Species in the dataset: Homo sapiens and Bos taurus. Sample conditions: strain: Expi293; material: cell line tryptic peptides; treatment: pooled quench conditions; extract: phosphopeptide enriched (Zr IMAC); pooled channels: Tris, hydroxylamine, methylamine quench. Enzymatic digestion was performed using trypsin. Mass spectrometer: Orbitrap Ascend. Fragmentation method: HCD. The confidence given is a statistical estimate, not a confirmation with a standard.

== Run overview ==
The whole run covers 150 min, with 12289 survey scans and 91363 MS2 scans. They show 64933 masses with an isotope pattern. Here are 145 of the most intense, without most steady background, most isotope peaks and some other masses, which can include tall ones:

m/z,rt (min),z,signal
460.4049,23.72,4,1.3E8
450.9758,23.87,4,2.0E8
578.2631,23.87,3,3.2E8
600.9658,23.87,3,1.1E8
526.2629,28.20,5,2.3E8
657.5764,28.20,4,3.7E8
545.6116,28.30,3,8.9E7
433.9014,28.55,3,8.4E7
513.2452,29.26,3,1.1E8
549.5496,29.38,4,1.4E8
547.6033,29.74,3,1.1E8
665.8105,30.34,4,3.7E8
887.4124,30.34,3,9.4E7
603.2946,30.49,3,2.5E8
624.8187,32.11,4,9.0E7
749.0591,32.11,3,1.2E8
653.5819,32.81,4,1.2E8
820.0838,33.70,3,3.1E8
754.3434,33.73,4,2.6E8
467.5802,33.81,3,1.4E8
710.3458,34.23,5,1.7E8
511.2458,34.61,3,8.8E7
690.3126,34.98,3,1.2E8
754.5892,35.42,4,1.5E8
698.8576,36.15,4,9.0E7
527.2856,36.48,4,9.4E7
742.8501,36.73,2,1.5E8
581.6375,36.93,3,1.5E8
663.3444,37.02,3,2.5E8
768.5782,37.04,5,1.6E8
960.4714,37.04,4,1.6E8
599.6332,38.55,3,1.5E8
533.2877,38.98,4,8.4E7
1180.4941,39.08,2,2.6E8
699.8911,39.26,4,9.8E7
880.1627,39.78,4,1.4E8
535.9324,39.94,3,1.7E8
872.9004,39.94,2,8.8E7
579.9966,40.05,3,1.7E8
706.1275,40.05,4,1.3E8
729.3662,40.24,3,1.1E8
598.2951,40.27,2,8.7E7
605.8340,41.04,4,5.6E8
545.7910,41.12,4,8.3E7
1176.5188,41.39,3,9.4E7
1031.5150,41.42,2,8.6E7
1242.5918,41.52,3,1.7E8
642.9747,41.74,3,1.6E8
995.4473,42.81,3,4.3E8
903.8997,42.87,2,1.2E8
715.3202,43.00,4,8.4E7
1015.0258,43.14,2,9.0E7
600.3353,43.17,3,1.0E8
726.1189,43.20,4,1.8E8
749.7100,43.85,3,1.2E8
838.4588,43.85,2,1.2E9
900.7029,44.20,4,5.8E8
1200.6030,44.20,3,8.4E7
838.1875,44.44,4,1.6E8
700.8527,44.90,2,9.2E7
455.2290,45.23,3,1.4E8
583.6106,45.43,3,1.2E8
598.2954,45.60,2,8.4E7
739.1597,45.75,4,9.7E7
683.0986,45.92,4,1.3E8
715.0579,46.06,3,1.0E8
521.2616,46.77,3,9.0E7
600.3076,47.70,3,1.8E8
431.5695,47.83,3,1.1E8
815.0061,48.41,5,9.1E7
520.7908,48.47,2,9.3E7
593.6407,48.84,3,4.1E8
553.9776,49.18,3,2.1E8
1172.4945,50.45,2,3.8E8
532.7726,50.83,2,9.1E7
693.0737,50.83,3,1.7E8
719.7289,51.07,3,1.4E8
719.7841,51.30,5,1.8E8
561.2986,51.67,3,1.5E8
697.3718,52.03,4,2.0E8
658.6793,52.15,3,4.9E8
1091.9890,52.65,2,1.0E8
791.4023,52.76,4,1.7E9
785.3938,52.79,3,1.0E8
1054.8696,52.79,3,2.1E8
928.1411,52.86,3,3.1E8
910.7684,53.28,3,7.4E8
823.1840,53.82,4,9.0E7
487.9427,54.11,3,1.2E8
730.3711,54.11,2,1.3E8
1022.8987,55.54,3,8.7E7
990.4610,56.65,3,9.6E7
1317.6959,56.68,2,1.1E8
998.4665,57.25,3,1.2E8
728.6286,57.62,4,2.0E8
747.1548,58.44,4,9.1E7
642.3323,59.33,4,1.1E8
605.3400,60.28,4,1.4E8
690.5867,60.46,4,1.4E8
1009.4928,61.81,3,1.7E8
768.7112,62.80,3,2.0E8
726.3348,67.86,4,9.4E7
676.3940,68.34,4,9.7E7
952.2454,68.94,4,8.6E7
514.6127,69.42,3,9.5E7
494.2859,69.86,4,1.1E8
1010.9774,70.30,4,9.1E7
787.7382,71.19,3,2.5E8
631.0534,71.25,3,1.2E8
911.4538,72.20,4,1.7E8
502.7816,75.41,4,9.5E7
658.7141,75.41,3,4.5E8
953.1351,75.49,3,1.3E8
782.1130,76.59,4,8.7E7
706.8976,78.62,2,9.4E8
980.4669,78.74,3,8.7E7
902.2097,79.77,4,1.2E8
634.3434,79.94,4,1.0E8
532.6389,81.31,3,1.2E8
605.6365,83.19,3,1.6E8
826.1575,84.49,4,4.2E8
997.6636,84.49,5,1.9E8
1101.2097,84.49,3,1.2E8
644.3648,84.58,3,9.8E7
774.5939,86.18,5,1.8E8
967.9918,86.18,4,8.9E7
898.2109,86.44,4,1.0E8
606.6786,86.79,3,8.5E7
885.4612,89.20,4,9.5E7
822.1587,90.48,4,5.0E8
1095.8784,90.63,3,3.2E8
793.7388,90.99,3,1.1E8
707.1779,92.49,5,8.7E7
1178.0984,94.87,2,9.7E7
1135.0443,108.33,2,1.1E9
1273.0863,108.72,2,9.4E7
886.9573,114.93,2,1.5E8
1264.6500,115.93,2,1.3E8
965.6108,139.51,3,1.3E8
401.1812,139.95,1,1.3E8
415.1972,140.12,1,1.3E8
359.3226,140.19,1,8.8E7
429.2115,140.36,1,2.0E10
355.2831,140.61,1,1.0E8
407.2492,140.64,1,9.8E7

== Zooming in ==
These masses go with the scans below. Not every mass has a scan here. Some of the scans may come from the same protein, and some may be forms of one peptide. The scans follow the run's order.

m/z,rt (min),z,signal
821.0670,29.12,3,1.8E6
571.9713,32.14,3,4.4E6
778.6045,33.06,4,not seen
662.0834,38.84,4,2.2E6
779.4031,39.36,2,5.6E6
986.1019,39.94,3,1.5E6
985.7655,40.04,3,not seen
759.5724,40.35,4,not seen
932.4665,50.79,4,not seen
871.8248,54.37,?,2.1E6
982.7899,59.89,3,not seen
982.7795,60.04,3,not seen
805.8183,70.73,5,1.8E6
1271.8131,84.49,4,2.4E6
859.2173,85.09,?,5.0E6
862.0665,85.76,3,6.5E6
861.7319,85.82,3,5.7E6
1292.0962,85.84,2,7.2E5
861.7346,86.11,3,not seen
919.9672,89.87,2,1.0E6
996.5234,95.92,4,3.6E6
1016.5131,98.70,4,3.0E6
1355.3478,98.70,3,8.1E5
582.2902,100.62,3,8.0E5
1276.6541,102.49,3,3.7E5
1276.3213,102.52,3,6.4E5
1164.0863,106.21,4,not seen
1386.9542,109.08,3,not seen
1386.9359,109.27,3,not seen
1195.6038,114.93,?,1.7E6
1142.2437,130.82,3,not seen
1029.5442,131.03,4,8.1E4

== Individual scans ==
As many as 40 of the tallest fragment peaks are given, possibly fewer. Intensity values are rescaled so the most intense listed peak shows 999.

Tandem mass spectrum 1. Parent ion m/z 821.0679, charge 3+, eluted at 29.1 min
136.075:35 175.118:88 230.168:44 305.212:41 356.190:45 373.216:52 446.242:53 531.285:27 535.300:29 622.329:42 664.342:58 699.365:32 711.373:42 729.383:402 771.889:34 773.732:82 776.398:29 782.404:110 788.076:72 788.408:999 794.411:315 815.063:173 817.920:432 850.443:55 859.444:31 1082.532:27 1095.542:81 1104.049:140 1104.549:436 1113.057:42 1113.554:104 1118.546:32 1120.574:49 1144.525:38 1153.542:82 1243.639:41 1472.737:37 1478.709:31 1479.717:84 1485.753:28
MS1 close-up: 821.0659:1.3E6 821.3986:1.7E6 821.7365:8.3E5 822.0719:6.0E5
Annotated peaks:
175.118: y1 +R
373.216: y3 +PT
531.285: y5 +GT
729.383: y7 +PT
535.300: b2 +(+304.21)-TE
664.342: b3 +E
446.242: b5++ +AR
1243.639: b9
622.329: b9++
699.365: b11++ +PG
776.398: b13++ +PG
356.190: y3-NH3
711.373: y7-H2O
1120.574: y12-H3PO4
1472.737: y16-H3PO4
850.443: y18-H3PO4++
817.920: b14-H3PO4++
788.408: precursor-H3PO4+++
815.063: precursor-H2O+++
305.212: whole tag
Ranked matches:
  (+304.21)-TEEARPSPAPGPGT(+79.97)PTGTPTR (confidence 99%)

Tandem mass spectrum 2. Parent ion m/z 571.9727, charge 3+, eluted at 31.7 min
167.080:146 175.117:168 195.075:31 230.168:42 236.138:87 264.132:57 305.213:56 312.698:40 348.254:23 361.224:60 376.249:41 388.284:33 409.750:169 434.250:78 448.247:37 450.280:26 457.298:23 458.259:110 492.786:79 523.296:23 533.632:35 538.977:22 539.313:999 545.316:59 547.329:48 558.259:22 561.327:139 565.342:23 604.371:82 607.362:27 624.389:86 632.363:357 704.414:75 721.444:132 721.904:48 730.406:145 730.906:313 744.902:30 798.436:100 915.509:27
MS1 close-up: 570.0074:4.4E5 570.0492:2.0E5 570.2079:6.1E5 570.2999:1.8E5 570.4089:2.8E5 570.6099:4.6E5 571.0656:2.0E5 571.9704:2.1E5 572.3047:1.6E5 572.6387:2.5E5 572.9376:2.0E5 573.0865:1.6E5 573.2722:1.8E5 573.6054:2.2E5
Annotated peaks:
175.117: y1 +R
624.389: y5
312.698: y5++
721.444: y6 +P
361.224: y6++
409.750: y7++ +P
376.249: b1 +(+304.21)-A
561.327: b4 +AGG
632.363: b5 +A
607.362: y5-NH3
704.414: y6-NH3
492.786: y9-H3PO4++
798.436: b7-H3PO4
348.254: a1
604.371: a5
539.313: precursor-H3PO4+++
450.280: internal PPVR
547.329: internal PPPVR
305.213: whole tag
Ranked matches:
  (+304.21)-AAGGAPS(+79.97)PPPPVRR (confidence 99%)

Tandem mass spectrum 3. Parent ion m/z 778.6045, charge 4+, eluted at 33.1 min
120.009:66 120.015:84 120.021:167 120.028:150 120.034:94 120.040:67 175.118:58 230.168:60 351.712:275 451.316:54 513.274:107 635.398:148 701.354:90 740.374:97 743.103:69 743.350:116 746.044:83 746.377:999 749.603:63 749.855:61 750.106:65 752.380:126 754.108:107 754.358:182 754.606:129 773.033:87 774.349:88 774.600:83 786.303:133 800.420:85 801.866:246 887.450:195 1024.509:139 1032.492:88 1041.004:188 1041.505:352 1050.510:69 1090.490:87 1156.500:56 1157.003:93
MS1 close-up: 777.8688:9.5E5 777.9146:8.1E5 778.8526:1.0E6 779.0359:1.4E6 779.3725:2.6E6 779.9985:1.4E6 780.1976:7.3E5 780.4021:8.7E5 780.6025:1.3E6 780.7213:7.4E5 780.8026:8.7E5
Annotated peaks:
175.118: y1 +R
513.274: y5
701.354: y7 +ST
800.420: y8 +V
887.450: y9 +S
1024.509: y10 +H
1156.500: b19++
351.712: b4-H3PO4++
754.108: precursor-H3PO4++++
774.349: precursor-NH3++++
754.358: precursor-H3PO4++++ isotope
754.606: precursor-H3PO4++++ 2nd isotope
774.600: precursor-NH3++++ isotope
1157.003: b19++ isotope
Ranked matches:
  (+304.21)-RATS(+79.97)PSSSVSGDFDDGHHSVSTPGPSR (confidence 85%)

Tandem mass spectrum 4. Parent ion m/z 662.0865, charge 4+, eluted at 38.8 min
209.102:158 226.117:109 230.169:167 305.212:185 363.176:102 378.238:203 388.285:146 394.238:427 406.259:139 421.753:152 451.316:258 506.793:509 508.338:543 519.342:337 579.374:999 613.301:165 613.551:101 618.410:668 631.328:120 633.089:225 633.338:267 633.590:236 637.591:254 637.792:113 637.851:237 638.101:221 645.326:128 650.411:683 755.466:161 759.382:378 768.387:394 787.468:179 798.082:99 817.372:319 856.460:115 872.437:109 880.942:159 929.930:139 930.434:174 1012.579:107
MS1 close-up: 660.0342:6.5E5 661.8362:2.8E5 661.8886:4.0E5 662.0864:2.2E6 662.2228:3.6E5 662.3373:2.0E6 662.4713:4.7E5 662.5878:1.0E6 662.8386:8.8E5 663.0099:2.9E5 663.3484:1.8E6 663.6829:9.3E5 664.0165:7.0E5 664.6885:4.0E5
Annotated peaks:
451.316: y1 +K(+304.21)
508.338: y2 +G
579.374: y3 +A
650.411: y4 +A
787.468: y5 +H
394.238: y5++
1012.579: y7 +PQ
506.793: y7++
406.259: b1 +(+304.21)-T
519.342: b2 +L
618.410: b3 +V
755.466: b4 +H
378.238: b4++
421.753: b5++ +S
817.372: b12++
929.930: b14++ +PQ
768.387: b12-H3PO4++
880.942: b14-H3PO4++
637.591: precursor-H3PO4++++
209.102: internal HA
226.117: internal PQ
363.176: internal PQH
305.212: whole tag
930.434: b14++ isotope
Ranked matches:
  (+304.21)-TLVHSSS(+79.97)DGHIDPQHAAGK(+304.21) (confidence 50%)
  (+304.21)-TLVHSS(+79.97)SDGHIDPQHAAGK(+304.21) (confidence 40%)
  (+304.21)-TLVHS(+79.97)SSDGHIDPQHAAGK(+304.21) (confidence 5%)

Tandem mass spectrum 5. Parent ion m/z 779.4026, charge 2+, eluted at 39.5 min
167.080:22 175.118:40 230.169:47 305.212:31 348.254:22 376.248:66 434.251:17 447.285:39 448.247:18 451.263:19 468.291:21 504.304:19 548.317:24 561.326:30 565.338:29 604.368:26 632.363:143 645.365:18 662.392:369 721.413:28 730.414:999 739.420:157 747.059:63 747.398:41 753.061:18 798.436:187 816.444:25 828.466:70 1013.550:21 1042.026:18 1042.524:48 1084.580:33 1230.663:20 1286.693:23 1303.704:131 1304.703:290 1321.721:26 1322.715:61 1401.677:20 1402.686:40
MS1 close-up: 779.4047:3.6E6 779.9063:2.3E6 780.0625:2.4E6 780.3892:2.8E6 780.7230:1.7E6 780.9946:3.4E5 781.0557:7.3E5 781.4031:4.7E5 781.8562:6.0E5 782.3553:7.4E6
Relative to scan 2, the neutral mass is about 156.11 Da lighter. Recurring here: scan 2's b1, b4, b5 and y1. Shifted by that mass: scan 2's y5 to 468.291 (y4 here), y6 to 565.338 (y5 here).
Annotated peaks:
175.118: y1 +R
468.291: y4 +PPV
565.338: y5 +P
662.392: y6 +P
376.248: b1 +(+304.21)-A
447.285: b2 +A
504.304: b3 +G
561.326: b4 +G
632.363: b5 +A
451.263: y4-NH3
548.317: y5-NH3
645.365: y6-NH3
828.466: y8-H3PO4
1013.550: y11-H3PO4
1084.580: y12-H3PO4
798.436: b7-H3PO4
348.254: a1
604.368: a5
730.414: precursor-H3PO4++
305.212: whole tag
Ranked matches:
  (+304.21)-AAGGAPS(+79.97)PPPPVR (confidence 99%)

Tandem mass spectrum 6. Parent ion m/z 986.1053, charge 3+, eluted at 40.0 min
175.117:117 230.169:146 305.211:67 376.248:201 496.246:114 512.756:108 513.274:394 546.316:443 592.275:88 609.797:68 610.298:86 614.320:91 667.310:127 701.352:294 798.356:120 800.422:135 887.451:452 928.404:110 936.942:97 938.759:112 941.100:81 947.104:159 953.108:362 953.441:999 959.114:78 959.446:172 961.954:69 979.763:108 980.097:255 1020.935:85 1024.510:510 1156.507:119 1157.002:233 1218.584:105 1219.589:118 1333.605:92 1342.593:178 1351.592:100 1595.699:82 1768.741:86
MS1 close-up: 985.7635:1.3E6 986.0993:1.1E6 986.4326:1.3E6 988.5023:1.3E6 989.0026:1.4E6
Annotated peaks:
175.117: y1 +R
513.274: y5
614.320: y6 +T
701.352: y7 +S
800.422: y8 +V
887.451: y9 +S
1024.510: y10 +H
512.756: y10++
1218.584: y12 +GH
609.797: y12++
1333.605: y13 +D
667.310: y13++
1595.699: y15 +FD
798.356: y15++
1156.507: y23++
376.248: b1 +(+304.21)-A
496.246: y5-NH3
546.316: b3-H3PO4
953.108: precursor-H3PO4+++
979.763: precursor-H2O+++
980.097: precursor-NH3+++
305.211: whole tag
610.298: y12++ isotope
953.441: precursor-H3PO4+++ isotope
1157.002: y23++ isotope
1219.589: y12 isotope
Ranked matches:
  (+304.21)-ATS(+79.97)PSSSVSGDFDDGHHSVSTPGPSR selected as M+1 (confidence 90%)

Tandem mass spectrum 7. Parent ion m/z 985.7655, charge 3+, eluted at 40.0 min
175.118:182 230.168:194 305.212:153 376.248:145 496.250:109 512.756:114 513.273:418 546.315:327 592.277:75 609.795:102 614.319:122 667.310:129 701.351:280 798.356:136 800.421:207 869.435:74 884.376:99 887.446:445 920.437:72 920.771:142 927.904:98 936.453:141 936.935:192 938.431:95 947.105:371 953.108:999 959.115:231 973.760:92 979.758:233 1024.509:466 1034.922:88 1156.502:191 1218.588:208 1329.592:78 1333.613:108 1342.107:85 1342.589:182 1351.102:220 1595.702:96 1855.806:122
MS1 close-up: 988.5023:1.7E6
Against scan 3, the neutral mass is about 156.11 Da lighter. Recurring here: scan 3's y1, y5, y7, y8, y9 and y10.
Annotated peaks:
175.118: y1 +R
513.273: y5
614.319: y6 +T
701.351: y7 +S
800.421: y8 +V
887.446: y9 +S
1024.509: y10 +H
512.756: y10++
1218.588: y12 +GH
609.795: y12++
1333.613: y13 +D
667.310: y13++
1595.702: y15 +FD
798.356: y15++
884.376: y17++ +GD
1156.502: y23++
376.248: b1 +(+304.21)-A
1034.922: b17++
496.250: y5-NH3
869.435: y9-H2O
546.315: b3-H3PO4
1342.107: b25-H3PO4++
953.108: precursor-H3PO4+++
979.758: precursor-H2O+++
305.212: whole tag
Ranked matches:
  (+304.21)-ATS(+79.97)PSSSVSGDFDDGHHSVSTPGPSR (confidence 90%)

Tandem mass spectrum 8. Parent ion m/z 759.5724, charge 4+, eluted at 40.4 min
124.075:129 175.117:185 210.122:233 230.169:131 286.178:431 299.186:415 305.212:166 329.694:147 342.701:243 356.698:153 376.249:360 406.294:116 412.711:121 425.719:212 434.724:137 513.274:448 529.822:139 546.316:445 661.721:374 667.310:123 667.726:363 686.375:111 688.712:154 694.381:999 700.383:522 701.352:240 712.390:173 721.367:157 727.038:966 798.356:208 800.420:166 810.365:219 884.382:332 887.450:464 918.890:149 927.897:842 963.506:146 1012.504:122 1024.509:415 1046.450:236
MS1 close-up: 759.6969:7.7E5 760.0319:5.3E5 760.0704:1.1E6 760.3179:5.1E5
Annotated peaks:
175.117: y1 +R
513.274: y5
701.352: y7 +ST
800.420: y8 +V
887.450: y9 +S
1024.509: y10 +H
667.310: y13++ +DGH
798.356: y15++ +FD
884.382: y17++ +GD
927.897: y18++ +S
376.249: b1 +(+304.21)-A
918.890: y18-H2O++
546.316: b3-H3PO4
810.365: b5-H3PO4
305.212: whole tag
Ranked matches:
  (+304.21)-ATS(+79.97)PS(+79.97)SSVSGDFDDGHHSVSTPGPSR (confidence 45%)
  (+304.21)-ATS(+79.97)PSSS(+79.97)VSGDFDDGHHSVSTPGPSR (confidence 20%)
  (+304.21)-ATS(+79.97)PSS(+79.97)SVSGDFDDGHHSVSTPGPSR (confidence 15%)
  (+304.21)-ATS(+79.97)PSSSVS(+79.97)GDFDDGHHSVSTPGPSR (confidence 10%)

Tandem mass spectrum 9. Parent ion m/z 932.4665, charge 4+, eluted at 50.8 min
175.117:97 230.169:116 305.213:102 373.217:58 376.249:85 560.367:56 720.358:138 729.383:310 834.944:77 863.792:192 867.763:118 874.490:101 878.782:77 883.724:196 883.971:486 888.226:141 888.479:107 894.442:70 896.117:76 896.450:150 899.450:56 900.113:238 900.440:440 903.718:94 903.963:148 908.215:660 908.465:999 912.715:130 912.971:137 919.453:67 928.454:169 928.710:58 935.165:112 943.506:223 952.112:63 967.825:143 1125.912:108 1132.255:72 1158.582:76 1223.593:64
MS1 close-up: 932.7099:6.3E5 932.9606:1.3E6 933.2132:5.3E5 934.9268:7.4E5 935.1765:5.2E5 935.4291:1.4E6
Annotated peaks:
175.117: y1 +R
373.217: y3 +PT
729.383: y7
896.117: y23+++
376.249: b1 +(+304.21)-A
560.367: b3 +LA
874.490: b7
943.506: b8-H3PO4
305.213: whole tag
896.450: y23+++ isotope
Ranked matches:
  (+304.21)-ALAAGADS(+79.97)PK(+304.21)TEEARPSPAPGPGT(+79.97)PTGTPTR (confidence 50%)
  (+304.21)-ALAAGADS(+79.97)PK(+304.21)TEEARPS(+79.97)PAPGPGTPTGTPTR (confidence 25%)
  (+304.21)-ALAAGADSPK(+304.21)TEEARPS(+79.97)PAPGPGT(+79.97)PTGTPTR (confidence 5%)

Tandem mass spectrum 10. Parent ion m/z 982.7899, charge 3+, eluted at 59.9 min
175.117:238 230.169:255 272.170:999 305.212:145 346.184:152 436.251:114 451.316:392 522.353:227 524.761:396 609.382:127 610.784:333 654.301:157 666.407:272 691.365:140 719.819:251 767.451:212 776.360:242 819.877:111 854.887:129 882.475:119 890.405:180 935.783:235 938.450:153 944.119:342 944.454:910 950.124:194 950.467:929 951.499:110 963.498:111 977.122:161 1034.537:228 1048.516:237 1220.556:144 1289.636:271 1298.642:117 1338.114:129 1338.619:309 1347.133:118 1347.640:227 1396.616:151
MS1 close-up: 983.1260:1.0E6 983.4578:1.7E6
Annotated peaks:
451.316: y1 +K(+304.21)
522.353: y2 +A
609.382: y3 +S
666.407: y4 +G
767.451: y5 +T
882.475: y6 +D
691.365: b3 +(+304.21)-RDD
346.184: b3++
1048.516: b6 +IED
524.761: b6++
1220.556: b8 +GD
610.784: b8++
654.301: b9++ +S
719.819: b10++ +M
776.360: b11++ +I
819.877: b12++ +S
951.499: y7-H3PO4
854.887: b13-NH3++
890.405: b14-NH3++
950.124: precursor-H3PO4+++
305.212: whole tag
Ranked matches:
  (+304.21)-RDDIEDGDSMISSATS(+79.97)DTGSAK(+304.21) (confidence 80%)
  (+304.21)-RDDIEDGDSMISS(+79.97)ATSDTGSAK(+304.21) (confidence 10%)
  (+304.21)-RDDIEDGDSMISSAT(+79.97)SDTGSAK(+304.21) (confidence 5%)

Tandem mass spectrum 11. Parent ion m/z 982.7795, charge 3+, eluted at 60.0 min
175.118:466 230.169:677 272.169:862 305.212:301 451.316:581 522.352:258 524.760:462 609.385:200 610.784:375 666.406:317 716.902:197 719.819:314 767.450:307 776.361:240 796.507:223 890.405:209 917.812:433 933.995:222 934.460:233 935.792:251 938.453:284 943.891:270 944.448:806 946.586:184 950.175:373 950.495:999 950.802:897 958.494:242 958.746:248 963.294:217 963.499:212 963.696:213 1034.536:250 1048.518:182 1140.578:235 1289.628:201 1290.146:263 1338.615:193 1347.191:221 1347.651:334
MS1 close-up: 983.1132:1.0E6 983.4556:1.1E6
Annotated peaks:
451.316: y1 +K(+304.21)
522.352: y2 +A
609.385: y3 +S
666.406: y4 +G
767.450: y5 +T
1048.518: b6
524.760: b6++
610.784: b8++ +GD
719.819: b10++ +SM
776.361: b11++ +I
890.405: b14-NH3++
305.212: whole tag
Ranked matches:
  (+304.21)-RDDIEDGDSMISSATS(+79.97)DTGSAK(+304.21) (confidence 35%)
  (+304.21)-RDDIEDGDSMISS(+79.97)ATSDTGSAK(+304.21) (confidence 20%)
  (+304.21)-RDDIEDGDSMIS(+79.97)SATSDTGSAK(+304.21) (confidence 15%)
  (+304.21)-RDDIEDGDSMISSAT(+79.97)SDTGSAK(+304.21) (confidence 15%)

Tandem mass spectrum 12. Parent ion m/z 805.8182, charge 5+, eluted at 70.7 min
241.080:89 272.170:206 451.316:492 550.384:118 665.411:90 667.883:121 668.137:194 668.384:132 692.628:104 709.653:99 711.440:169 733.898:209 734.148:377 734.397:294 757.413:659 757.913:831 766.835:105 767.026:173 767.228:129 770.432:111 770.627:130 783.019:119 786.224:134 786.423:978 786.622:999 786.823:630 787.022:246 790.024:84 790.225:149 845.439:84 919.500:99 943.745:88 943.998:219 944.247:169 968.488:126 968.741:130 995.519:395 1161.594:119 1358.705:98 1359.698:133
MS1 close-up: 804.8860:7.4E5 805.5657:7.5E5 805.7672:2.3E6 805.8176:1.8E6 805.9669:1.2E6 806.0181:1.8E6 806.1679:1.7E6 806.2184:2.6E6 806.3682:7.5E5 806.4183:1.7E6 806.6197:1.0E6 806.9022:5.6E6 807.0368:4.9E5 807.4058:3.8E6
Annotated peaks:
272.170: y2 +PR
995.519: y9
711.440: b7++
1161.594: y11-H3PO4
786.224: precursor-H3PO4^5
Ranked matches:
  (+304.21)-K(+304.21)IEITVEPSQRPGTAINRS(+79.97)PS(+79.97)PISNQPSPR (confidence 30%)
  (+304.21)-K(+304.21)IEITVEPSQRPGTAINRS(+79.97)PSPISNQPS(+79.97)PR (confidence 10%)
  (+304.21)-K(+304.21)IEITVEPS(+79.97)QRPGTAINRSPS(+79.97)PISNQPSPR (confidence 5%)

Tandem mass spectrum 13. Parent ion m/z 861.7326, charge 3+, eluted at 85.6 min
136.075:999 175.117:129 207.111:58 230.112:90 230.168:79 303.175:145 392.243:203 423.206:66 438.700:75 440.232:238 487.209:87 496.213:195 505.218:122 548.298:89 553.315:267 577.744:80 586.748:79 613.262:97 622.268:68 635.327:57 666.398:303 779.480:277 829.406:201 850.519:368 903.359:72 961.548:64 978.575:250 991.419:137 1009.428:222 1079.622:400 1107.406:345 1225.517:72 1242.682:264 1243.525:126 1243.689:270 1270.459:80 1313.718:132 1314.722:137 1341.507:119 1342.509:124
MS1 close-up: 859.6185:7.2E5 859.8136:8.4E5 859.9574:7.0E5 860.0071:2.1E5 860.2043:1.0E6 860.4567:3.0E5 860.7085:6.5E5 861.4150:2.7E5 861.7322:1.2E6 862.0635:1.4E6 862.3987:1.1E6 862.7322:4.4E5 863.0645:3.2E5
Annotated peaks:
175.117: y1 +R
303.175: y2 +Q
440.232: y3 +H
553.315: y4 +L
666.398: y5 +L
779.480: y6 +L
850.519: y7 +A
978.575: y8 +Q
1079.622: y9 +T
1242.682: y10 +Y
1313.718: y11 +A
392.243: b1 +(+304.21)-S
1107.406: b8
1270.459: b9 +Y
1341.507: b10 +A
423.206: y3-NH3
961.548: y8-NH3
548.298: b3-H3PO4
635.327: b4-H3PO4
1009.428: b8-H3PO4
1243.525: b10-H3PO4
230.112: internal TQ
136.075: immonium Y
1243.689: y10 isotope
1314.722: y11 isotope
1342.509: b10 isotope
Ranked matches:
  (+304.21)-SSS(+79.97)SGSDDYAYTQALLLHQR (confidence 45%)
  (+304.21)-SS(+79.97)SSGSDDYAYTQALLLHQR (confidence 45%)
  (+304.21)-S(+79.97)SSSGSDDYAYTQALLLHQR (confidence 5%)

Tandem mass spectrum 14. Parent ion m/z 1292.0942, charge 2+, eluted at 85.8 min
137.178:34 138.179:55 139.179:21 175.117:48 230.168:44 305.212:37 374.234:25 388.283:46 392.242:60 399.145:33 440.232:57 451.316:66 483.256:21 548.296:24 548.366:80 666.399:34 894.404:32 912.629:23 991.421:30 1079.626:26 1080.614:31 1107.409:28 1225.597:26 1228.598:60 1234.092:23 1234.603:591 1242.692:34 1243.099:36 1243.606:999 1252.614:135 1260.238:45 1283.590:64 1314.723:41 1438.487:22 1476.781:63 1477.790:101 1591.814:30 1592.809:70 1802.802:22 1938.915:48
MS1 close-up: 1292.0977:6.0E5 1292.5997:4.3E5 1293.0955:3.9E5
Annotated peaks:
175.117: y1 +R
440.232: y3 +HQ
666.399: y5 +LL
1079.626: y9
1242.692: y10 +Y
1476.781: y12 +YA
1591.814: y13 +D
392.242: b1 +(+304.21)-S
1107.409: b8
548.296: b3-H3PO4
894.404: b7-H3PO4
1243.099: precursor-H3PO4++
1283.590: precursor-NH3++
305.212: whole tag
1477.790: y12 isotope
Ranked matches:
  (+304.21)-SSS(+79.97)SGSDDYAYTQALLLHQR (confidence 25%)
  (+304.21)-SS(+79.97)SSGSDDYAYTQALLLHQR (confidence 20%)
  (+304.21)-SSSSGS(+79.97)DDYAYTQALLLHQR (confidence 15%)
  (+304.21)-SSSS(+79.97)GSDDYAYTQALLLHQR (confidence 15%)

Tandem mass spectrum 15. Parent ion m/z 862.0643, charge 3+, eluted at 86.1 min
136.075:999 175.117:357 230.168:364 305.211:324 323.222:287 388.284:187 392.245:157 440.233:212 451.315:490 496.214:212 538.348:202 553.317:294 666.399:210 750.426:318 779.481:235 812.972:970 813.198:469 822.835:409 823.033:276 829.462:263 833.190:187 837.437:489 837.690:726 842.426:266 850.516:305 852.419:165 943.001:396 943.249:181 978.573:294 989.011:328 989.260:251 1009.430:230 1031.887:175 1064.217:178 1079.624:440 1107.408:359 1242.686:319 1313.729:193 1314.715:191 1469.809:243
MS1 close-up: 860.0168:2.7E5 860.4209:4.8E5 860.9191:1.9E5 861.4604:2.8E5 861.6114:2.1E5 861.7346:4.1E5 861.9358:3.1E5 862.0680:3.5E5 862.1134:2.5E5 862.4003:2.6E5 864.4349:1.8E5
Annotated peaks:
175.117: y1 +R
440.233: y3 +HQ
553.317: y4 +L
666.399: y5 +L
779.481: y6 +L
850.516: y7 +A
978.573: y8 +Q
1079.624: y9 +T
1242.686: y10 +Y
1313.729: y11 +A
392.245: b1 +(+304.21)-S
1107.408: b8
1009.430: b8-H3PO4
136.075: immonium Y
305.211: whole tag
Ranked matches:
  (+304.21)-SS(+79.97)SSGSDDYAYTQALLLHQR selected as M+1 (confidence 50%)
  (+304.21)-SSS(+79.97)SGSDDYAYTQALLLHQR selected as M+1 (confidence 45%)

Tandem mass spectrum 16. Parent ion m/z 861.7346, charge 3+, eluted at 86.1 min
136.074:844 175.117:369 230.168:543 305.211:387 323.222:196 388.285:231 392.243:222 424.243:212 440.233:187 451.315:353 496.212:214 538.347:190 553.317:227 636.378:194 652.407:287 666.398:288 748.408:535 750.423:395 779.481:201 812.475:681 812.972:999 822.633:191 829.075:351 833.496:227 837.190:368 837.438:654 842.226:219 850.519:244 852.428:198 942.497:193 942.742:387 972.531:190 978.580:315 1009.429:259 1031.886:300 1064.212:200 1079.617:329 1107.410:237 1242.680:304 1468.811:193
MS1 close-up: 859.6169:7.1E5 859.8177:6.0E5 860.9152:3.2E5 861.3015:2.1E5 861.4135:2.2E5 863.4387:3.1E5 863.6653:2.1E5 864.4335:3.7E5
Annotated peaks:
175.117: y1 +R
440.233: y3 +HQ
553.317: y4 +L
666.398: y5 +L
779.481: y6 +L
850.519: y7 +A
978.580: y8 +Q
1079.617: y9 +T
1242.680: y10 +Y
392.243: b1 +(+304.21)-S
1107.410: b8
833.496: y7-NH3
1009.429: b8-H3PO4
829.075: precursor-H3PO4+++
136.074: immonium Y
305.211: whole tag
Ranked matches:
  (+304.21)-SS(+79.97)SSGSDDYAYTQALLLHQR (confidence 50%)
  (+304.21)-SSS(+79.97)SGSDDYAYTQALLLHQR (confidence 45%)

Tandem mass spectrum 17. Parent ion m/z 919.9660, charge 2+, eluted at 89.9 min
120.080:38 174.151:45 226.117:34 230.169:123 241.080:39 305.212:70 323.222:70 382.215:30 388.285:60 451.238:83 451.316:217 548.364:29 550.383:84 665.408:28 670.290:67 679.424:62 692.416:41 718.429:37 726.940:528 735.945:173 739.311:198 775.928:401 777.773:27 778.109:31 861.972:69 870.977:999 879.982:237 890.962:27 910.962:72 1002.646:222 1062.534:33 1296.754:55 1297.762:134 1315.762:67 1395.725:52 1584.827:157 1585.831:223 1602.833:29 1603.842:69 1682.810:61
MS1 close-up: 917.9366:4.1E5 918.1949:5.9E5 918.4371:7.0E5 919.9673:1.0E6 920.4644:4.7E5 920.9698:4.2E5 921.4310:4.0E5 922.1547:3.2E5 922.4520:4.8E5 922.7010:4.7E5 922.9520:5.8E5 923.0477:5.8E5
Annotated peaks:
451.316: y1 +K(+304.21)
550.383: y2 +V
679.424: y3 +E
1002.646: y6 +PLL
775.928: y10++
670.290: b5
726.940: y10-H3PO4++
739.311: b6-H3PO4
1062.534: b9-H3PO4
870.977: precursor-H3PO4++
910.962: precursor-H2O++
226.117: internal PQ
382.215: internal PQR
305.212: whole tag
Ranked matches:
  (+42.01)-MDPQRS(+79.97)PLLEVK(+304.21) (confidence 99%)

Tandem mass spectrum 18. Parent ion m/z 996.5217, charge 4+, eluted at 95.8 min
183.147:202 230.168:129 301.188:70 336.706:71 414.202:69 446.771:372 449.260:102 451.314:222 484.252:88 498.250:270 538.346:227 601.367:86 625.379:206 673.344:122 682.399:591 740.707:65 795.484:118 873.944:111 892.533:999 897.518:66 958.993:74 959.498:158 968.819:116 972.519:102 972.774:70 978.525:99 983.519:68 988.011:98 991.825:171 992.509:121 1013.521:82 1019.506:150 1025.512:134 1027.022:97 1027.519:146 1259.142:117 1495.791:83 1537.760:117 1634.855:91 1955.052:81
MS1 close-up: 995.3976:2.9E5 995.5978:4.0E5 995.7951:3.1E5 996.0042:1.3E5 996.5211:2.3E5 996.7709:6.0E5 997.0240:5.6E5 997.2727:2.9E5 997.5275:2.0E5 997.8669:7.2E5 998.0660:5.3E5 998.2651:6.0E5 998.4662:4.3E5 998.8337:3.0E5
Annotated peaks:
451.314: y1 +K(+304.21)
538.346: y2 +S
625.379: y3 +S
682.399: y4 +G
795.484: y5 +L
892.533: y6 +P
446.771: y6++
414.202: b5++
498.250: b7++ +PA
673.344: b11++
1027.022: b18++
601.367: b3-H3PO4
301.188: b3-H3PO4++
336.706: b4-H3PO4++
897.518: b7-H3PO4
449.260: b7-H3PO4++
1955.052: b18-H3PO4
1259.142: b23-NH3++
1537.760: b29-NH3++
1027.519: b18++ isotope
Ranked matches:
  (+304.21)-RAS(+79.97)AGPAPGPVVTAEGLHPSLPSPTGNSTPLGSSK(+304.21) (confidence 90%)

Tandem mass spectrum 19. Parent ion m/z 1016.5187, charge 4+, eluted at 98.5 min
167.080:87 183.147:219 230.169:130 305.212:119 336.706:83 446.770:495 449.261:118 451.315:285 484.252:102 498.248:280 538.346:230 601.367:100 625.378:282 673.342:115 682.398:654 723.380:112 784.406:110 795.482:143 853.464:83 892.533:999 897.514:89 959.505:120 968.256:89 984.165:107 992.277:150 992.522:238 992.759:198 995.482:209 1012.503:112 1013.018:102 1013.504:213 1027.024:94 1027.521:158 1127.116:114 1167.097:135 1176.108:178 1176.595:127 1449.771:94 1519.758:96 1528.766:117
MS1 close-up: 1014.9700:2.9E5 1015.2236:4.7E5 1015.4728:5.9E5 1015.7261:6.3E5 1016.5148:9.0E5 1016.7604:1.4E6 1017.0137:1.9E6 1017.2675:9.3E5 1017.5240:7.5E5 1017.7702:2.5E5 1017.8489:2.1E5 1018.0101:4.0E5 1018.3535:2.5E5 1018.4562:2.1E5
Relative to scan 18, the neutral mass is about 79.99 Da heavier. The peaks in common include that scan's b18++, y1, y2, y3, y4, y5, y6 and y6++.
Annotated peaks:
451.315: y1 +K(+304.21)
538.346: y2 +S
625.378: y3 +S
682.398: y4 +G
795.482: y5 +L
892.533: y6 +P
446.770: y6++
1449.771: y12
995.482: b7
498.248: b7++
673.342: b11++
1027.024: b18++
601.367: b3-H3PO4
336.706: b4-H3PO4++
897.514: b7-H3PO4
449.261: b7-H3PO4++
1528.766: b13-NH3
1167.097: b21-NH3++
305.212: whole tag
1027.521: b18++ isotope
Ranked matches:
  (+304.21)-RAS(+79.97)AGPAPGPVVTAEGLHPSLPS(+79.97)PTGNSTPLGSSK(+304.21) (confidence 65%)
  (+304.21)-RAS(+79.97)AGPAPGPVVTAEGLHPS(+79.97)LPSPTGNSTPLGSSK(+304.21) (confidence 20%)

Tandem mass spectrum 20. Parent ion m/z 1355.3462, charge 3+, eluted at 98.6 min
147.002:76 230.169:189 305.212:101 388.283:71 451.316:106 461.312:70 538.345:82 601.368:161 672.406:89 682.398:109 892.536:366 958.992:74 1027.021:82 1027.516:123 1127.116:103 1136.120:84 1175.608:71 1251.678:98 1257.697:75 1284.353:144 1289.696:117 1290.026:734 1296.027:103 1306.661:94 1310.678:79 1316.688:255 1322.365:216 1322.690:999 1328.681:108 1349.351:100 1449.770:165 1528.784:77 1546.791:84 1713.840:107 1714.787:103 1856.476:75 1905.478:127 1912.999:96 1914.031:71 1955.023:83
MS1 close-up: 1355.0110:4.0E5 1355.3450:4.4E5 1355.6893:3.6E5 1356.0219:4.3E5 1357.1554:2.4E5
Annotated peaks:
451.316: y1 +K(+304.21)
538.345: y2 +S
682.398: y4 +GS
892.536: y6 +PL
1251.678: y10
1449.770: y12 +PT
1713.840: y14 +PS(+79.97)
461.312: b1 +(+304.21)-R
1027.021: b18++
1175.608: b21++ +PSL
1912.999: y17-H3PO4
1310.678: y24-H3PO4++
601.368: b3-H3PO4
672.406: b4-H3PO4
1528.784: b13-NH3
1322.365: precursor-H3PO4+++
1349.351: precursor-NH3+++
305.212: whole tag
1027.516: b18++ isotope
1322.690: precursor-H3PO4+++ isotope
Ranked matches:
  (+304.21)-RAS(+79.97)AGPAPGPVVTAEGLHPSLPS(+79.97)PTGNSTPLGSSK(+304.21) selected as M+1 (confidence 80%)
  (+304.21)-RASAGPAPGPVVT(+79.97)AEGLHPSLPS(+79.97)PTGNSTPLGSSK(+304.21) selected as M+1 (confidence 5%)

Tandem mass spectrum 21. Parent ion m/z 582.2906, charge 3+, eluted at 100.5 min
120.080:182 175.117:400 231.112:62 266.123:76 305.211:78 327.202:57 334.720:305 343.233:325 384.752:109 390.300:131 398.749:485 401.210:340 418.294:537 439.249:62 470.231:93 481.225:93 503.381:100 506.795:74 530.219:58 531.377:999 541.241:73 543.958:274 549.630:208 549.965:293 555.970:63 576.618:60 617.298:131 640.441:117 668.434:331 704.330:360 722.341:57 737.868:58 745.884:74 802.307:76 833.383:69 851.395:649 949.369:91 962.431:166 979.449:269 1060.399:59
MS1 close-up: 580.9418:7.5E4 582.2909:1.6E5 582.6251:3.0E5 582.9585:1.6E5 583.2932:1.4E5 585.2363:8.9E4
Annotated peaks:
175.117: y1 +R
401.210: y3 +PE
802.307: y6 +SFS(+79.97)
949.369: y7 +F
418.294: b1 +(+304.21)-L
531.377: b2 +L
668.434: b3 +H
334.720: b3++
398.749: b4++ +Q
470.231: y4-H3PO4
617.298: y5-H3PO4
704.330: y6-H3PO4
851.395: y7-H3PO4
979.449: y8-H3PO4
1060.399: y8-NH3
506.795: b6-H2O++
390.300: a1
503.381: a2
640.441: a3
549.630: precursor-H3PO4+++
576.618: precursor-NH3+++
266.123: internal HQ
120.080: immonium F
305.211: whole tag
549.965: precursor-H3PO4+++ isotope
Ranked matches:
  (+304.21)-LLHQFSFS(+79.97)PER (confidence 98%)

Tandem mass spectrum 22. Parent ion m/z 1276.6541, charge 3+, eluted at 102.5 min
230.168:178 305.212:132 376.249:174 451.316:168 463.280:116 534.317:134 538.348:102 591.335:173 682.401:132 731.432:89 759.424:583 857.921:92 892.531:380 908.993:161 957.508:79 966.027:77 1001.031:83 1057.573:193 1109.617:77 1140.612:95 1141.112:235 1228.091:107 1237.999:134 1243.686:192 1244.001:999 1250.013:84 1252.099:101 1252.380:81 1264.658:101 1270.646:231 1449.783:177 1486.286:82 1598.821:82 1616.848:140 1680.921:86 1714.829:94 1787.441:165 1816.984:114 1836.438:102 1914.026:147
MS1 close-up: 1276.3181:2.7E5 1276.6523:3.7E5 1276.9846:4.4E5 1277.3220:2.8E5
Annotated peaks:
451.316: y1 +K(+304.21)
538.348: y2 +S
682.401: y4 +GS
892.531: y6 +PL
1449.783: y12
376.249: b1 +(+304.21)-A
463.280: b2 +S
534.317: b3 +A
591.335: b4 +G
759.424: b6 +PA
1109.617: b10
1816.984: b17
908.993: b17++
1914.026: b18 +P
957.508: b18++
1001.031: b19++ +S
1057.573: b20++ +L
1140.612: b22-H3PO4++
731.432: a6
1270.646: precursor-NH3+++
305.212: whole tag
1141.112: b22-H3PO4++ isotope
Ranked matches:
  (+304.21)-ASAGPAPGPVVTAEGLHPSLPS(+79.97)PTGNSTPLGSSK(+304.21) selected as M+1 (confidence 75%)
  (+304.21)-ASAGPAPGPVVTAEGLHPSLPS(+79.97)PTGN(+0.98)STPLGSSK(+304.21) (confidence 10%)

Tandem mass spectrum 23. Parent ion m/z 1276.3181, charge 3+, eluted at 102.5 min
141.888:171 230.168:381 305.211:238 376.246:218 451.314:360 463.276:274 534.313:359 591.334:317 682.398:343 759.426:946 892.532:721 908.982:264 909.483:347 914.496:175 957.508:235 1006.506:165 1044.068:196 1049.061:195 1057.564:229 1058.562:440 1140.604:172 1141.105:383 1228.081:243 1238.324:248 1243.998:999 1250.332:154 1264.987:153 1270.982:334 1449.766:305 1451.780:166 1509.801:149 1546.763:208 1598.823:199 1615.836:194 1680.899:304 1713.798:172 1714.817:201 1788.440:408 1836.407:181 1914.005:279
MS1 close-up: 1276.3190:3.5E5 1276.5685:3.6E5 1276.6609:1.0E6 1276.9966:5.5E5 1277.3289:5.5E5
Relative to scan 18, the neutral mass is about 156.13 Da lighter. The peaks in common include scan 18's y1, y4 and y6.
Annotated peaks:
451.314: y1 +K(+304.21)
682.398: y4 +GSS
892.532: y6 +PL
1449.766: y12
1713.798: y14 +PS(+79.97)
376.246: b1 +(+304.21)-A
463.276: b2 +S
534.313: b3 +A
591.334: b4 +G
759.426: b6 +PA
1509.801: b14
908.982: b17++ +GLH
1914.005: b18 +P
957.508: b18++
1057.564: b20++ +SL
1615.836: y14-H3PO4
1140.604: b22-H3PO4++
305.211: whole tag
909.483: b17++ isotope
1141.105: b22-H3PO4++ isotope
Ranked matches:
  (+304.21)-ASAGPAPGPVVTAEGLHPSLPS(+79.97)PTGNSTPLGSSK(+304.21) (confidence 85%)

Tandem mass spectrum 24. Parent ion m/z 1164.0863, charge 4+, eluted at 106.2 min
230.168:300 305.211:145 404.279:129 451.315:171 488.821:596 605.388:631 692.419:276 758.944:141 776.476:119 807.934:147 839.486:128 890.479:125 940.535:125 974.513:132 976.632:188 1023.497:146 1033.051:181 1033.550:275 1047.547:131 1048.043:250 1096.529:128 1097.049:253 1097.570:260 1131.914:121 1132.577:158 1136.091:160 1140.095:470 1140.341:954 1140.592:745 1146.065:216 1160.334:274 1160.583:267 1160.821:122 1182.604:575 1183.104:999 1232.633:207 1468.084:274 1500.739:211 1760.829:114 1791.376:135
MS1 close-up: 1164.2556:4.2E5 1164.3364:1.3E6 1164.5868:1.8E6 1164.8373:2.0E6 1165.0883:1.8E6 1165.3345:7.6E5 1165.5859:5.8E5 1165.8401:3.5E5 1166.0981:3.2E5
Annotated peaks: -
Ranked matches: no reliable match

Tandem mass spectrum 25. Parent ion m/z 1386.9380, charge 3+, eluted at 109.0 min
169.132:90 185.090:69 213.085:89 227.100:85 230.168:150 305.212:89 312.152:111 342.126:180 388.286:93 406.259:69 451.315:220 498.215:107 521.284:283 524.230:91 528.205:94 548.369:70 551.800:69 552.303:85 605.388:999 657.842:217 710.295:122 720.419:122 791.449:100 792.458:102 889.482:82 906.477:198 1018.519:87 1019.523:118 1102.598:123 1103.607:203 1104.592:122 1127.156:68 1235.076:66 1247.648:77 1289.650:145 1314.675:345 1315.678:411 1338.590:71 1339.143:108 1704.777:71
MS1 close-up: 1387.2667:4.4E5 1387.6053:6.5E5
Annotated peaks:
451.315: y1 +K(+304.21)
605.388: y3 +PG
720.419: y4 +D
791.449: y5 +A
906.477: y6 +D
1102.598: y8 +PV
551.800: y8++
1314.675: y10 +PD
657.842: y10++
406.259: b1 +(+304.21)-T
521.284: b2 +D
889.482: b6
1018.519: b7 +E
185.090: internal DP-CO
213.085: internal DP
227.100: internal EP
312.152: internal VPD
342.126: internal PED
498.215: internal PVDAD
524.230: internal PDPVD
528.205: internal PEDW
305.212: whole tag
552.303: y8++ isotope
792.458: y5 isotope
1315.678: y10 isotope
Ranked matches:
  (+304.21)-TDPASLETGQDS(+79.97)EDDSGEPEDWVPDPVDADPGK(+304.21) (confidence 35%)
  (+304.21)-TDPASLETGQDSEDDS(+79.97)GEPEDWVPDPVDADPGK(+304.21) (confidence 25%)
  (+304.21)-TDPASLET(+79.97)GQDSEDDSGEPEDWVPDPVDADPGK(+304.21) (confidence 25%)

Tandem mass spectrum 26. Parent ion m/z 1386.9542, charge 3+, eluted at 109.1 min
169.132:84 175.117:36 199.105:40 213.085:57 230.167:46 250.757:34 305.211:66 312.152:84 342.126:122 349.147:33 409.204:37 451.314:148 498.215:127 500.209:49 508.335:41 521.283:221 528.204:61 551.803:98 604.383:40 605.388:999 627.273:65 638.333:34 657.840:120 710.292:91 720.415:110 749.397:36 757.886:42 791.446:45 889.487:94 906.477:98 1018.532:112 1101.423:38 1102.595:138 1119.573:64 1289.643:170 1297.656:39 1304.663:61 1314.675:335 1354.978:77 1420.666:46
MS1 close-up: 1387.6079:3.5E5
Annotated peaks:
451.314: y1 +K(+304.21)
508.335: y2 +G
605.388: y3 +P
720.415: y4 +D
791.446: y5 +A
906.477: y6 +D
1102.595: y8 +PV
551.803: y8++
1314.675: y10 +PD
657.840: y10++
521.283: b2 +(+304.21)-TD
889.487: b6
1018.532: b7 +E
1119.573: b8 +T
1304.663: b10 +GQ
1297.656: y10-NH3
213.085: internal DP
312.152: internal VPD
342.126: internal PED
409.204: internal VPDP
498.215: internal PVDAD
528.204: internal PEDW
627.273: internal PEDWV
305.211: whole tag
Ranked matches:
  (+304.21)-TDPASLETGQDS(+79.97)EDDSGEPEDWVPDPVDADPGK(+304.21) (confidence 50%)
  (+304.21)-TDPASLETGQDSEDDS(+79.97)GEPEDWVPDPVDADPGK(+304.21) (confidence 40%)

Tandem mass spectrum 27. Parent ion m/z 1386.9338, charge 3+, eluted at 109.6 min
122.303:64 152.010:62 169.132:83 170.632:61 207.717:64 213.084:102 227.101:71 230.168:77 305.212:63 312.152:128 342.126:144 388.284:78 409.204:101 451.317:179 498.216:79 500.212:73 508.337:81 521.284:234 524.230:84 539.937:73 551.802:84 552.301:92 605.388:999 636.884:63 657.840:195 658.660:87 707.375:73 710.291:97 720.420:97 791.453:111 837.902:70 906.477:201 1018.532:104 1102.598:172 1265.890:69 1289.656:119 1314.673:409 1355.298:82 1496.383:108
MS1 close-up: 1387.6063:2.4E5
Annotated peaks:
451.317: y1 +K(+304.21)
508.337: y2 +G
605.388: y3 +P
720.420: y4 +D
791.453: y5 +A
906.477: y6 +D
1102.598: y8 +PV
551.802: y8++
1314.673: y10 +PD
657.840: y10++
707.375: y11++ +V
521.284: b2 +(+304.21)-TD
1018.532: b7
213.084: internal DP
227.101: internal EP
312.152: internal VPD
342.126: internal PED
409.204: internal VPDP
498.216: internal PVDAD
524.230: internal PDPVD
305.212: whole tag
552.301: y8++ isotope
Ranked matches:
  (+304.21)-TDPASLETGQDS(+79.97)EDDSGEPEDWVPDPVDADPGK(+304.21) (confidence 35%)
  (+304.21)-TDPASLETGQDSEDDS(+79.97)GEPEDWVPDPVDADPGK(+304.21) (confidence 30%)
  (+304.21)-TDPASLET(+79.97)GQDSEDDSGEPEDWVPDPVDADPGK(+304.21) (confidence 20%)

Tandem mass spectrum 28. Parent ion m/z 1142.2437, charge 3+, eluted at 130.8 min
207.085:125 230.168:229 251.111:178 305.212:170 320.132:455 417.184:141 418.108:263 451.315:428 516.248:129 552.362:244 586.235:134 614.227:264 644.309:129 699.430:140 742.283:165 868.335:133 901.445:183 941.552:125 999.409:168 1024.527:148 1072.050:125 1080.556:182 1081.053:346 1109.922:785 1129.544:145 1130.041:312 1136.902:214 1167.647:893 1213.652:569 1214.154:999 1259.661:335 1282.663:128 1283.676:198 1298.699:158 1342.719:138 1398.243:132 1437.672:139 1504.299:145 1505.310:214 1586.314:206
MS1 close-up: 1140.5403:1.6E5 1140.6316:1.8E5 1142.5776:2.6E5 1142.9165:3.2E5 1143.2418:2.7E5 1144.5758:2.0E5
Annotated peaks:
451.315: y1 +K(+304.21)
552.362: y2 +T
699.430: y3 +F
941.552: y5 +EL
1167.647: y7 +PE
1282.663: y8 +D
1213.652: y16++
1298.699: y18++ +GL
1504.299: y22++
251.111: b2 +(+42.01)-AH
418.108: b3 +S(+79.97)
614.227: b5 +PV
742.283: b6 +Q
999.409: b9 +SGL
1129.544: b18++
320.132: b3-H3PO4
417.184: b4-H3PO4
516.248: b5-H3PO4
644.309: b6-H3PO4
901.445: b9-H3PO4
1080.556: b18-H3PO4++
586.235: a5
305.212: whole tag
1081.053: b18-H3PO4++ isotope
1130.041: b18++ isotope
1214.154: y16++ isotope
1283.676: y8 isotope
Ranked matches:
  (+42.01)-AHS(+79.97)PVQSGLPGMQNLK(+304.21)ADPEELFTK(+304.21) (confidence 99%)

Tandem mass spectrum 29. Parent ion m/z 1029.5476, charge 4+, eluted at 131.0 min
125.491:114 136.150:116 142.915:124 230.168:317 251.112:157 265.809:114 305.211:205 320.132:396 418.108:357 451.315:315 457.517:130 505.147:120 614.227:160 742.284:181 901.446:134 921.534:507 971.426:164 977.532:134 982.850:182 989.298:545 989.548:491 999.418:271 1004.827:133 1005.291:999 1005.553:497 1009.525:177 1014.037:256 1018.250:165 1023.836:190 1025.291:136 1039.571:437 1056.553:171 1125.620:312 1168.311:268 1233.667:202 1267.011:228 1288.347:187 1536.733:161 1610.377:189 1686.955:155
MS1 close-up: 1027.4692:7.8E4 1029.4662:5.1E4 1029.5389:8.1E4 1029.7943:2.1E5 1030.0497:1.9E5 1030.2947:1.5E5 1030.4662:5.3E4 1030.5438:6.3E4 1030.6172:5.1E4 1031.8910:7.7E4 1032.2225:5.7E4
Relative to scan 28, this peptide measures about 690.45 Da heavier. Shared peaks include that scan's b2, b3, b5, b6, b9 and y1.
Annotated peaks:
451.315: y1 +K(+304.21)
921.534: y10++
1039.571: y19+++
251.112: b2 +(+42.01)-AH
418.108: b3 +S(+79.97)
614.227: b5 +PV
742.284: b6 +Q
999.418: b9 +SGL
320.132: b3-H3PO4
901.446: b9-H3PO4
971.426: a9
305.211: whole tag
Ranked matches:
  (+42.01)-AHS(+79.97)PVQSGLPGM(+15.99)QNLK(+304.21)ADPEELFTK(+304.21)LEK(+304.21) (confidence 90%)

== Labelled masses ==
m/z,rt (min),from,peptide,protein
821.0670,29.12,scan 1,(+304.21)-TEEARPSPAPGPGT(+79.97)PTGTPTR,TBC1D10B
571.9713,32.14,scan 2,(+304.21)-AAGGAPS(+79.97)PPPPVRR,TBC1D10B
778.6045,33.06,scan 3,(+304.21)-RATS(+79.97)PSSSVSGDFDDGHHSVSTPGPSR,PBRM1
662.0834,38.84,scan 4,(+304.21)-TLVHSSS(+79.97)DGHIDPQHAAGK(+304.21) (site uncertain),TAB3
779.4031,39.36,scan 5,(+304.21)-AAGGAPS(+79.97)PPPPVR,TBC1D10B
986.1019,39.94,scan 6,(+304.21)-ATS(+79.97)PSSSVSGDFDDGHHSVSTPGPSR selected as M+1,PBRM1
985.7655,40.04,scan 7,(+304.21)-ATS(+79.97)PSSSVSGDFDDGHHSVSTPGPSR,PBRM1
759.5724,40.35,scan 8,(+304.21)-ATS(+79.97)PS(+79.97)SSVSGDFDDGHHSVSTPGPSR (site uncertain),PBRM1
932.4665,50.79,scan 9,(+304.21)-ALAAGADS(+79.97)PK(+304.21)TEEARPSPAPGPGT(+79.97)PTGTPTR (site uncertain),TBC1D10B
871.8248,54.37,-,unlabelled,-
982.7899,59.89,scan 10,(+304.21)-RDDIEDGDSMISSATS(+79.97)DTGSAK(+304.21) (site uncertain),PBRM1
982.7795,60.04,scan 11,(+304.21)-RDDIEDGDSMISSATS(+79.97)DTGSAK(+304.21) (site uncertain),PBRM1
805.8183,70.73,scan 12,(+304.21)-K(+304.21)IEITVEPSQRPGTAINRS(+79.97)PS(+79.97)PISNQPSPR (only a guess),"TAB3, if the peptide is right"
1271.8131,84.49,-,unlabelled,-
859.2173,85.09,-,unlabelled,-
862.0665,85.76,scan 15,(+304.21)-SS(+79.97)SSGSDDYAYTQALLLHQR selected as M+1 (site uncertain),TAB3
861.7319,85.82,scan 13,(+304.21)-SSS(+79.97)SGSDDYAYTQALLLHQR (site uncertain),TAB3
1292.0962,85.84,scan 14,(+304.21)-SSS(+79.97)SGSDDYAYTQALLLHQR (only a guess),"TAB3, if the peptide is right"
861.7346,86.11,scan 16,(+304.21)-SS(+79.97)SSGSDDYAYTQALLLHQR (site uncertain),TAB3
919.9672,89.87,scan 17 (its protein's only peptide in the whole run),(+42.01)-MDPQRS(+79.97)PLLEVK(+304.21),KIFC1 (rests on one peptide)
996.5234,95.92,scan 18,(+304.21)-RAS(+79.97)AGPAPGPVVTAEGLHPSLPSPTGNSTPLGSSK(+304.21),TBC1D10B
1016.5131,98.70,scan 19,(+304.21)-RAS(+79.97)AGPAPGPVVTAEGLHPSLPS(+79.97)PTGNSTPLGSSK(+304.21) (site uncertain),TBC1D10B
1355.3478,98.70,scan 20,(+304.21)-RAS(+79.97)AGPAPGPVVTAEGLHPSLPS(+79.97)PTGNSTPLGSSK(+304.21) selected as M+1 (site uncertain),TBC1D10B
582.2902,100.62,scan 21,(+304.21)-LLHQFSFS(+79.97)PER,ANAPC2
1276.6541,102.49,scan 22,(+304.21)-ASAGPAPGPVVTAEGLHPSLPS(+79.97)PTGNSTPLGSSK(+304.21) selected as M+1 (uncertain),TBC1D10B
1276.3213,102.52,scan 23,(+304.21)-ASAGPAPGPVVTAEGLHPSLPS(+79.97)PTGNSTPLGSSK(+304.21),TBC1D10B
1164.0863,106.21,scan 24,unlabelled,-
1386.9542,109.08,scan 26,(+304.21)-TDPASLETGQDS(+79.97)EDDSGEPEDWVPDPVDADPGK(+304.21) (site uncertain),ANAPC2
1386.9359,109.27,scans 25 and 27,(+304.21)-TDPASLETGQDS(+79.97)EDDSGEPEDWVPDPVDADPGK(+304.21) (site uncertain),ANAPC2
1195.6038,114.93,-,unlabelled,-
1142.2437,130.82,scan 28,(+42.01)-AHS(+79.97)PVQSGLPGMQNLK(+304.21)ADPEELFTK(+304.21),STK24 (or a close relative)
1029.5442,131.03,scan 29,(+42.01)-AHS(+79.97)PVQSGLPGM(+15.99)QNLK(+304.21)ADPEELFTK(+304.21)LEK(+304.21),STK24 (or a close relative)

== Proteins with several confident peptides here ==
- Scans 1, 2, 5, 9, 18, 19, 20, 22 and 23: 6 peptides of TBC1 domain family member 10B (TBC1D10B, Q4KMP7). These scans cover residues 125-155 and 672-719 of its 808 residues.
- Scans 3, 6, 7, 8, 10 and 11: 3 peptides of Protein polybromo-1 (PBRM1, Q86U86). These scans cover residues 7-33 and 490-511 of its 1689 residues.
- Scans 4, 13, 15 and 16: 2 peptides of TGF-beta-activated kinase 1 and MAP3K7-binding protein 3 (TAB3, Q8N5C8). These scans cover residues 97-115 and 504-523 of its 712 residues. Scans 12 and 14 may belong here too.
- Scans 21, 25, 26 and 27: 2 peptides of Anaphase-promoting complex subunit 2 (ANAPC2, Q9UJX6). These scans cover residues 459-491 and 527-537 of its 822 residues.
- Scans 28 and 29: 2 peptides of Isoform A of Serine/threonine-protein kinase 24 (STK24, Q9Y6E0-2). These scans cover residues 2-29 of its 431 residues. Each could also come from a close relative.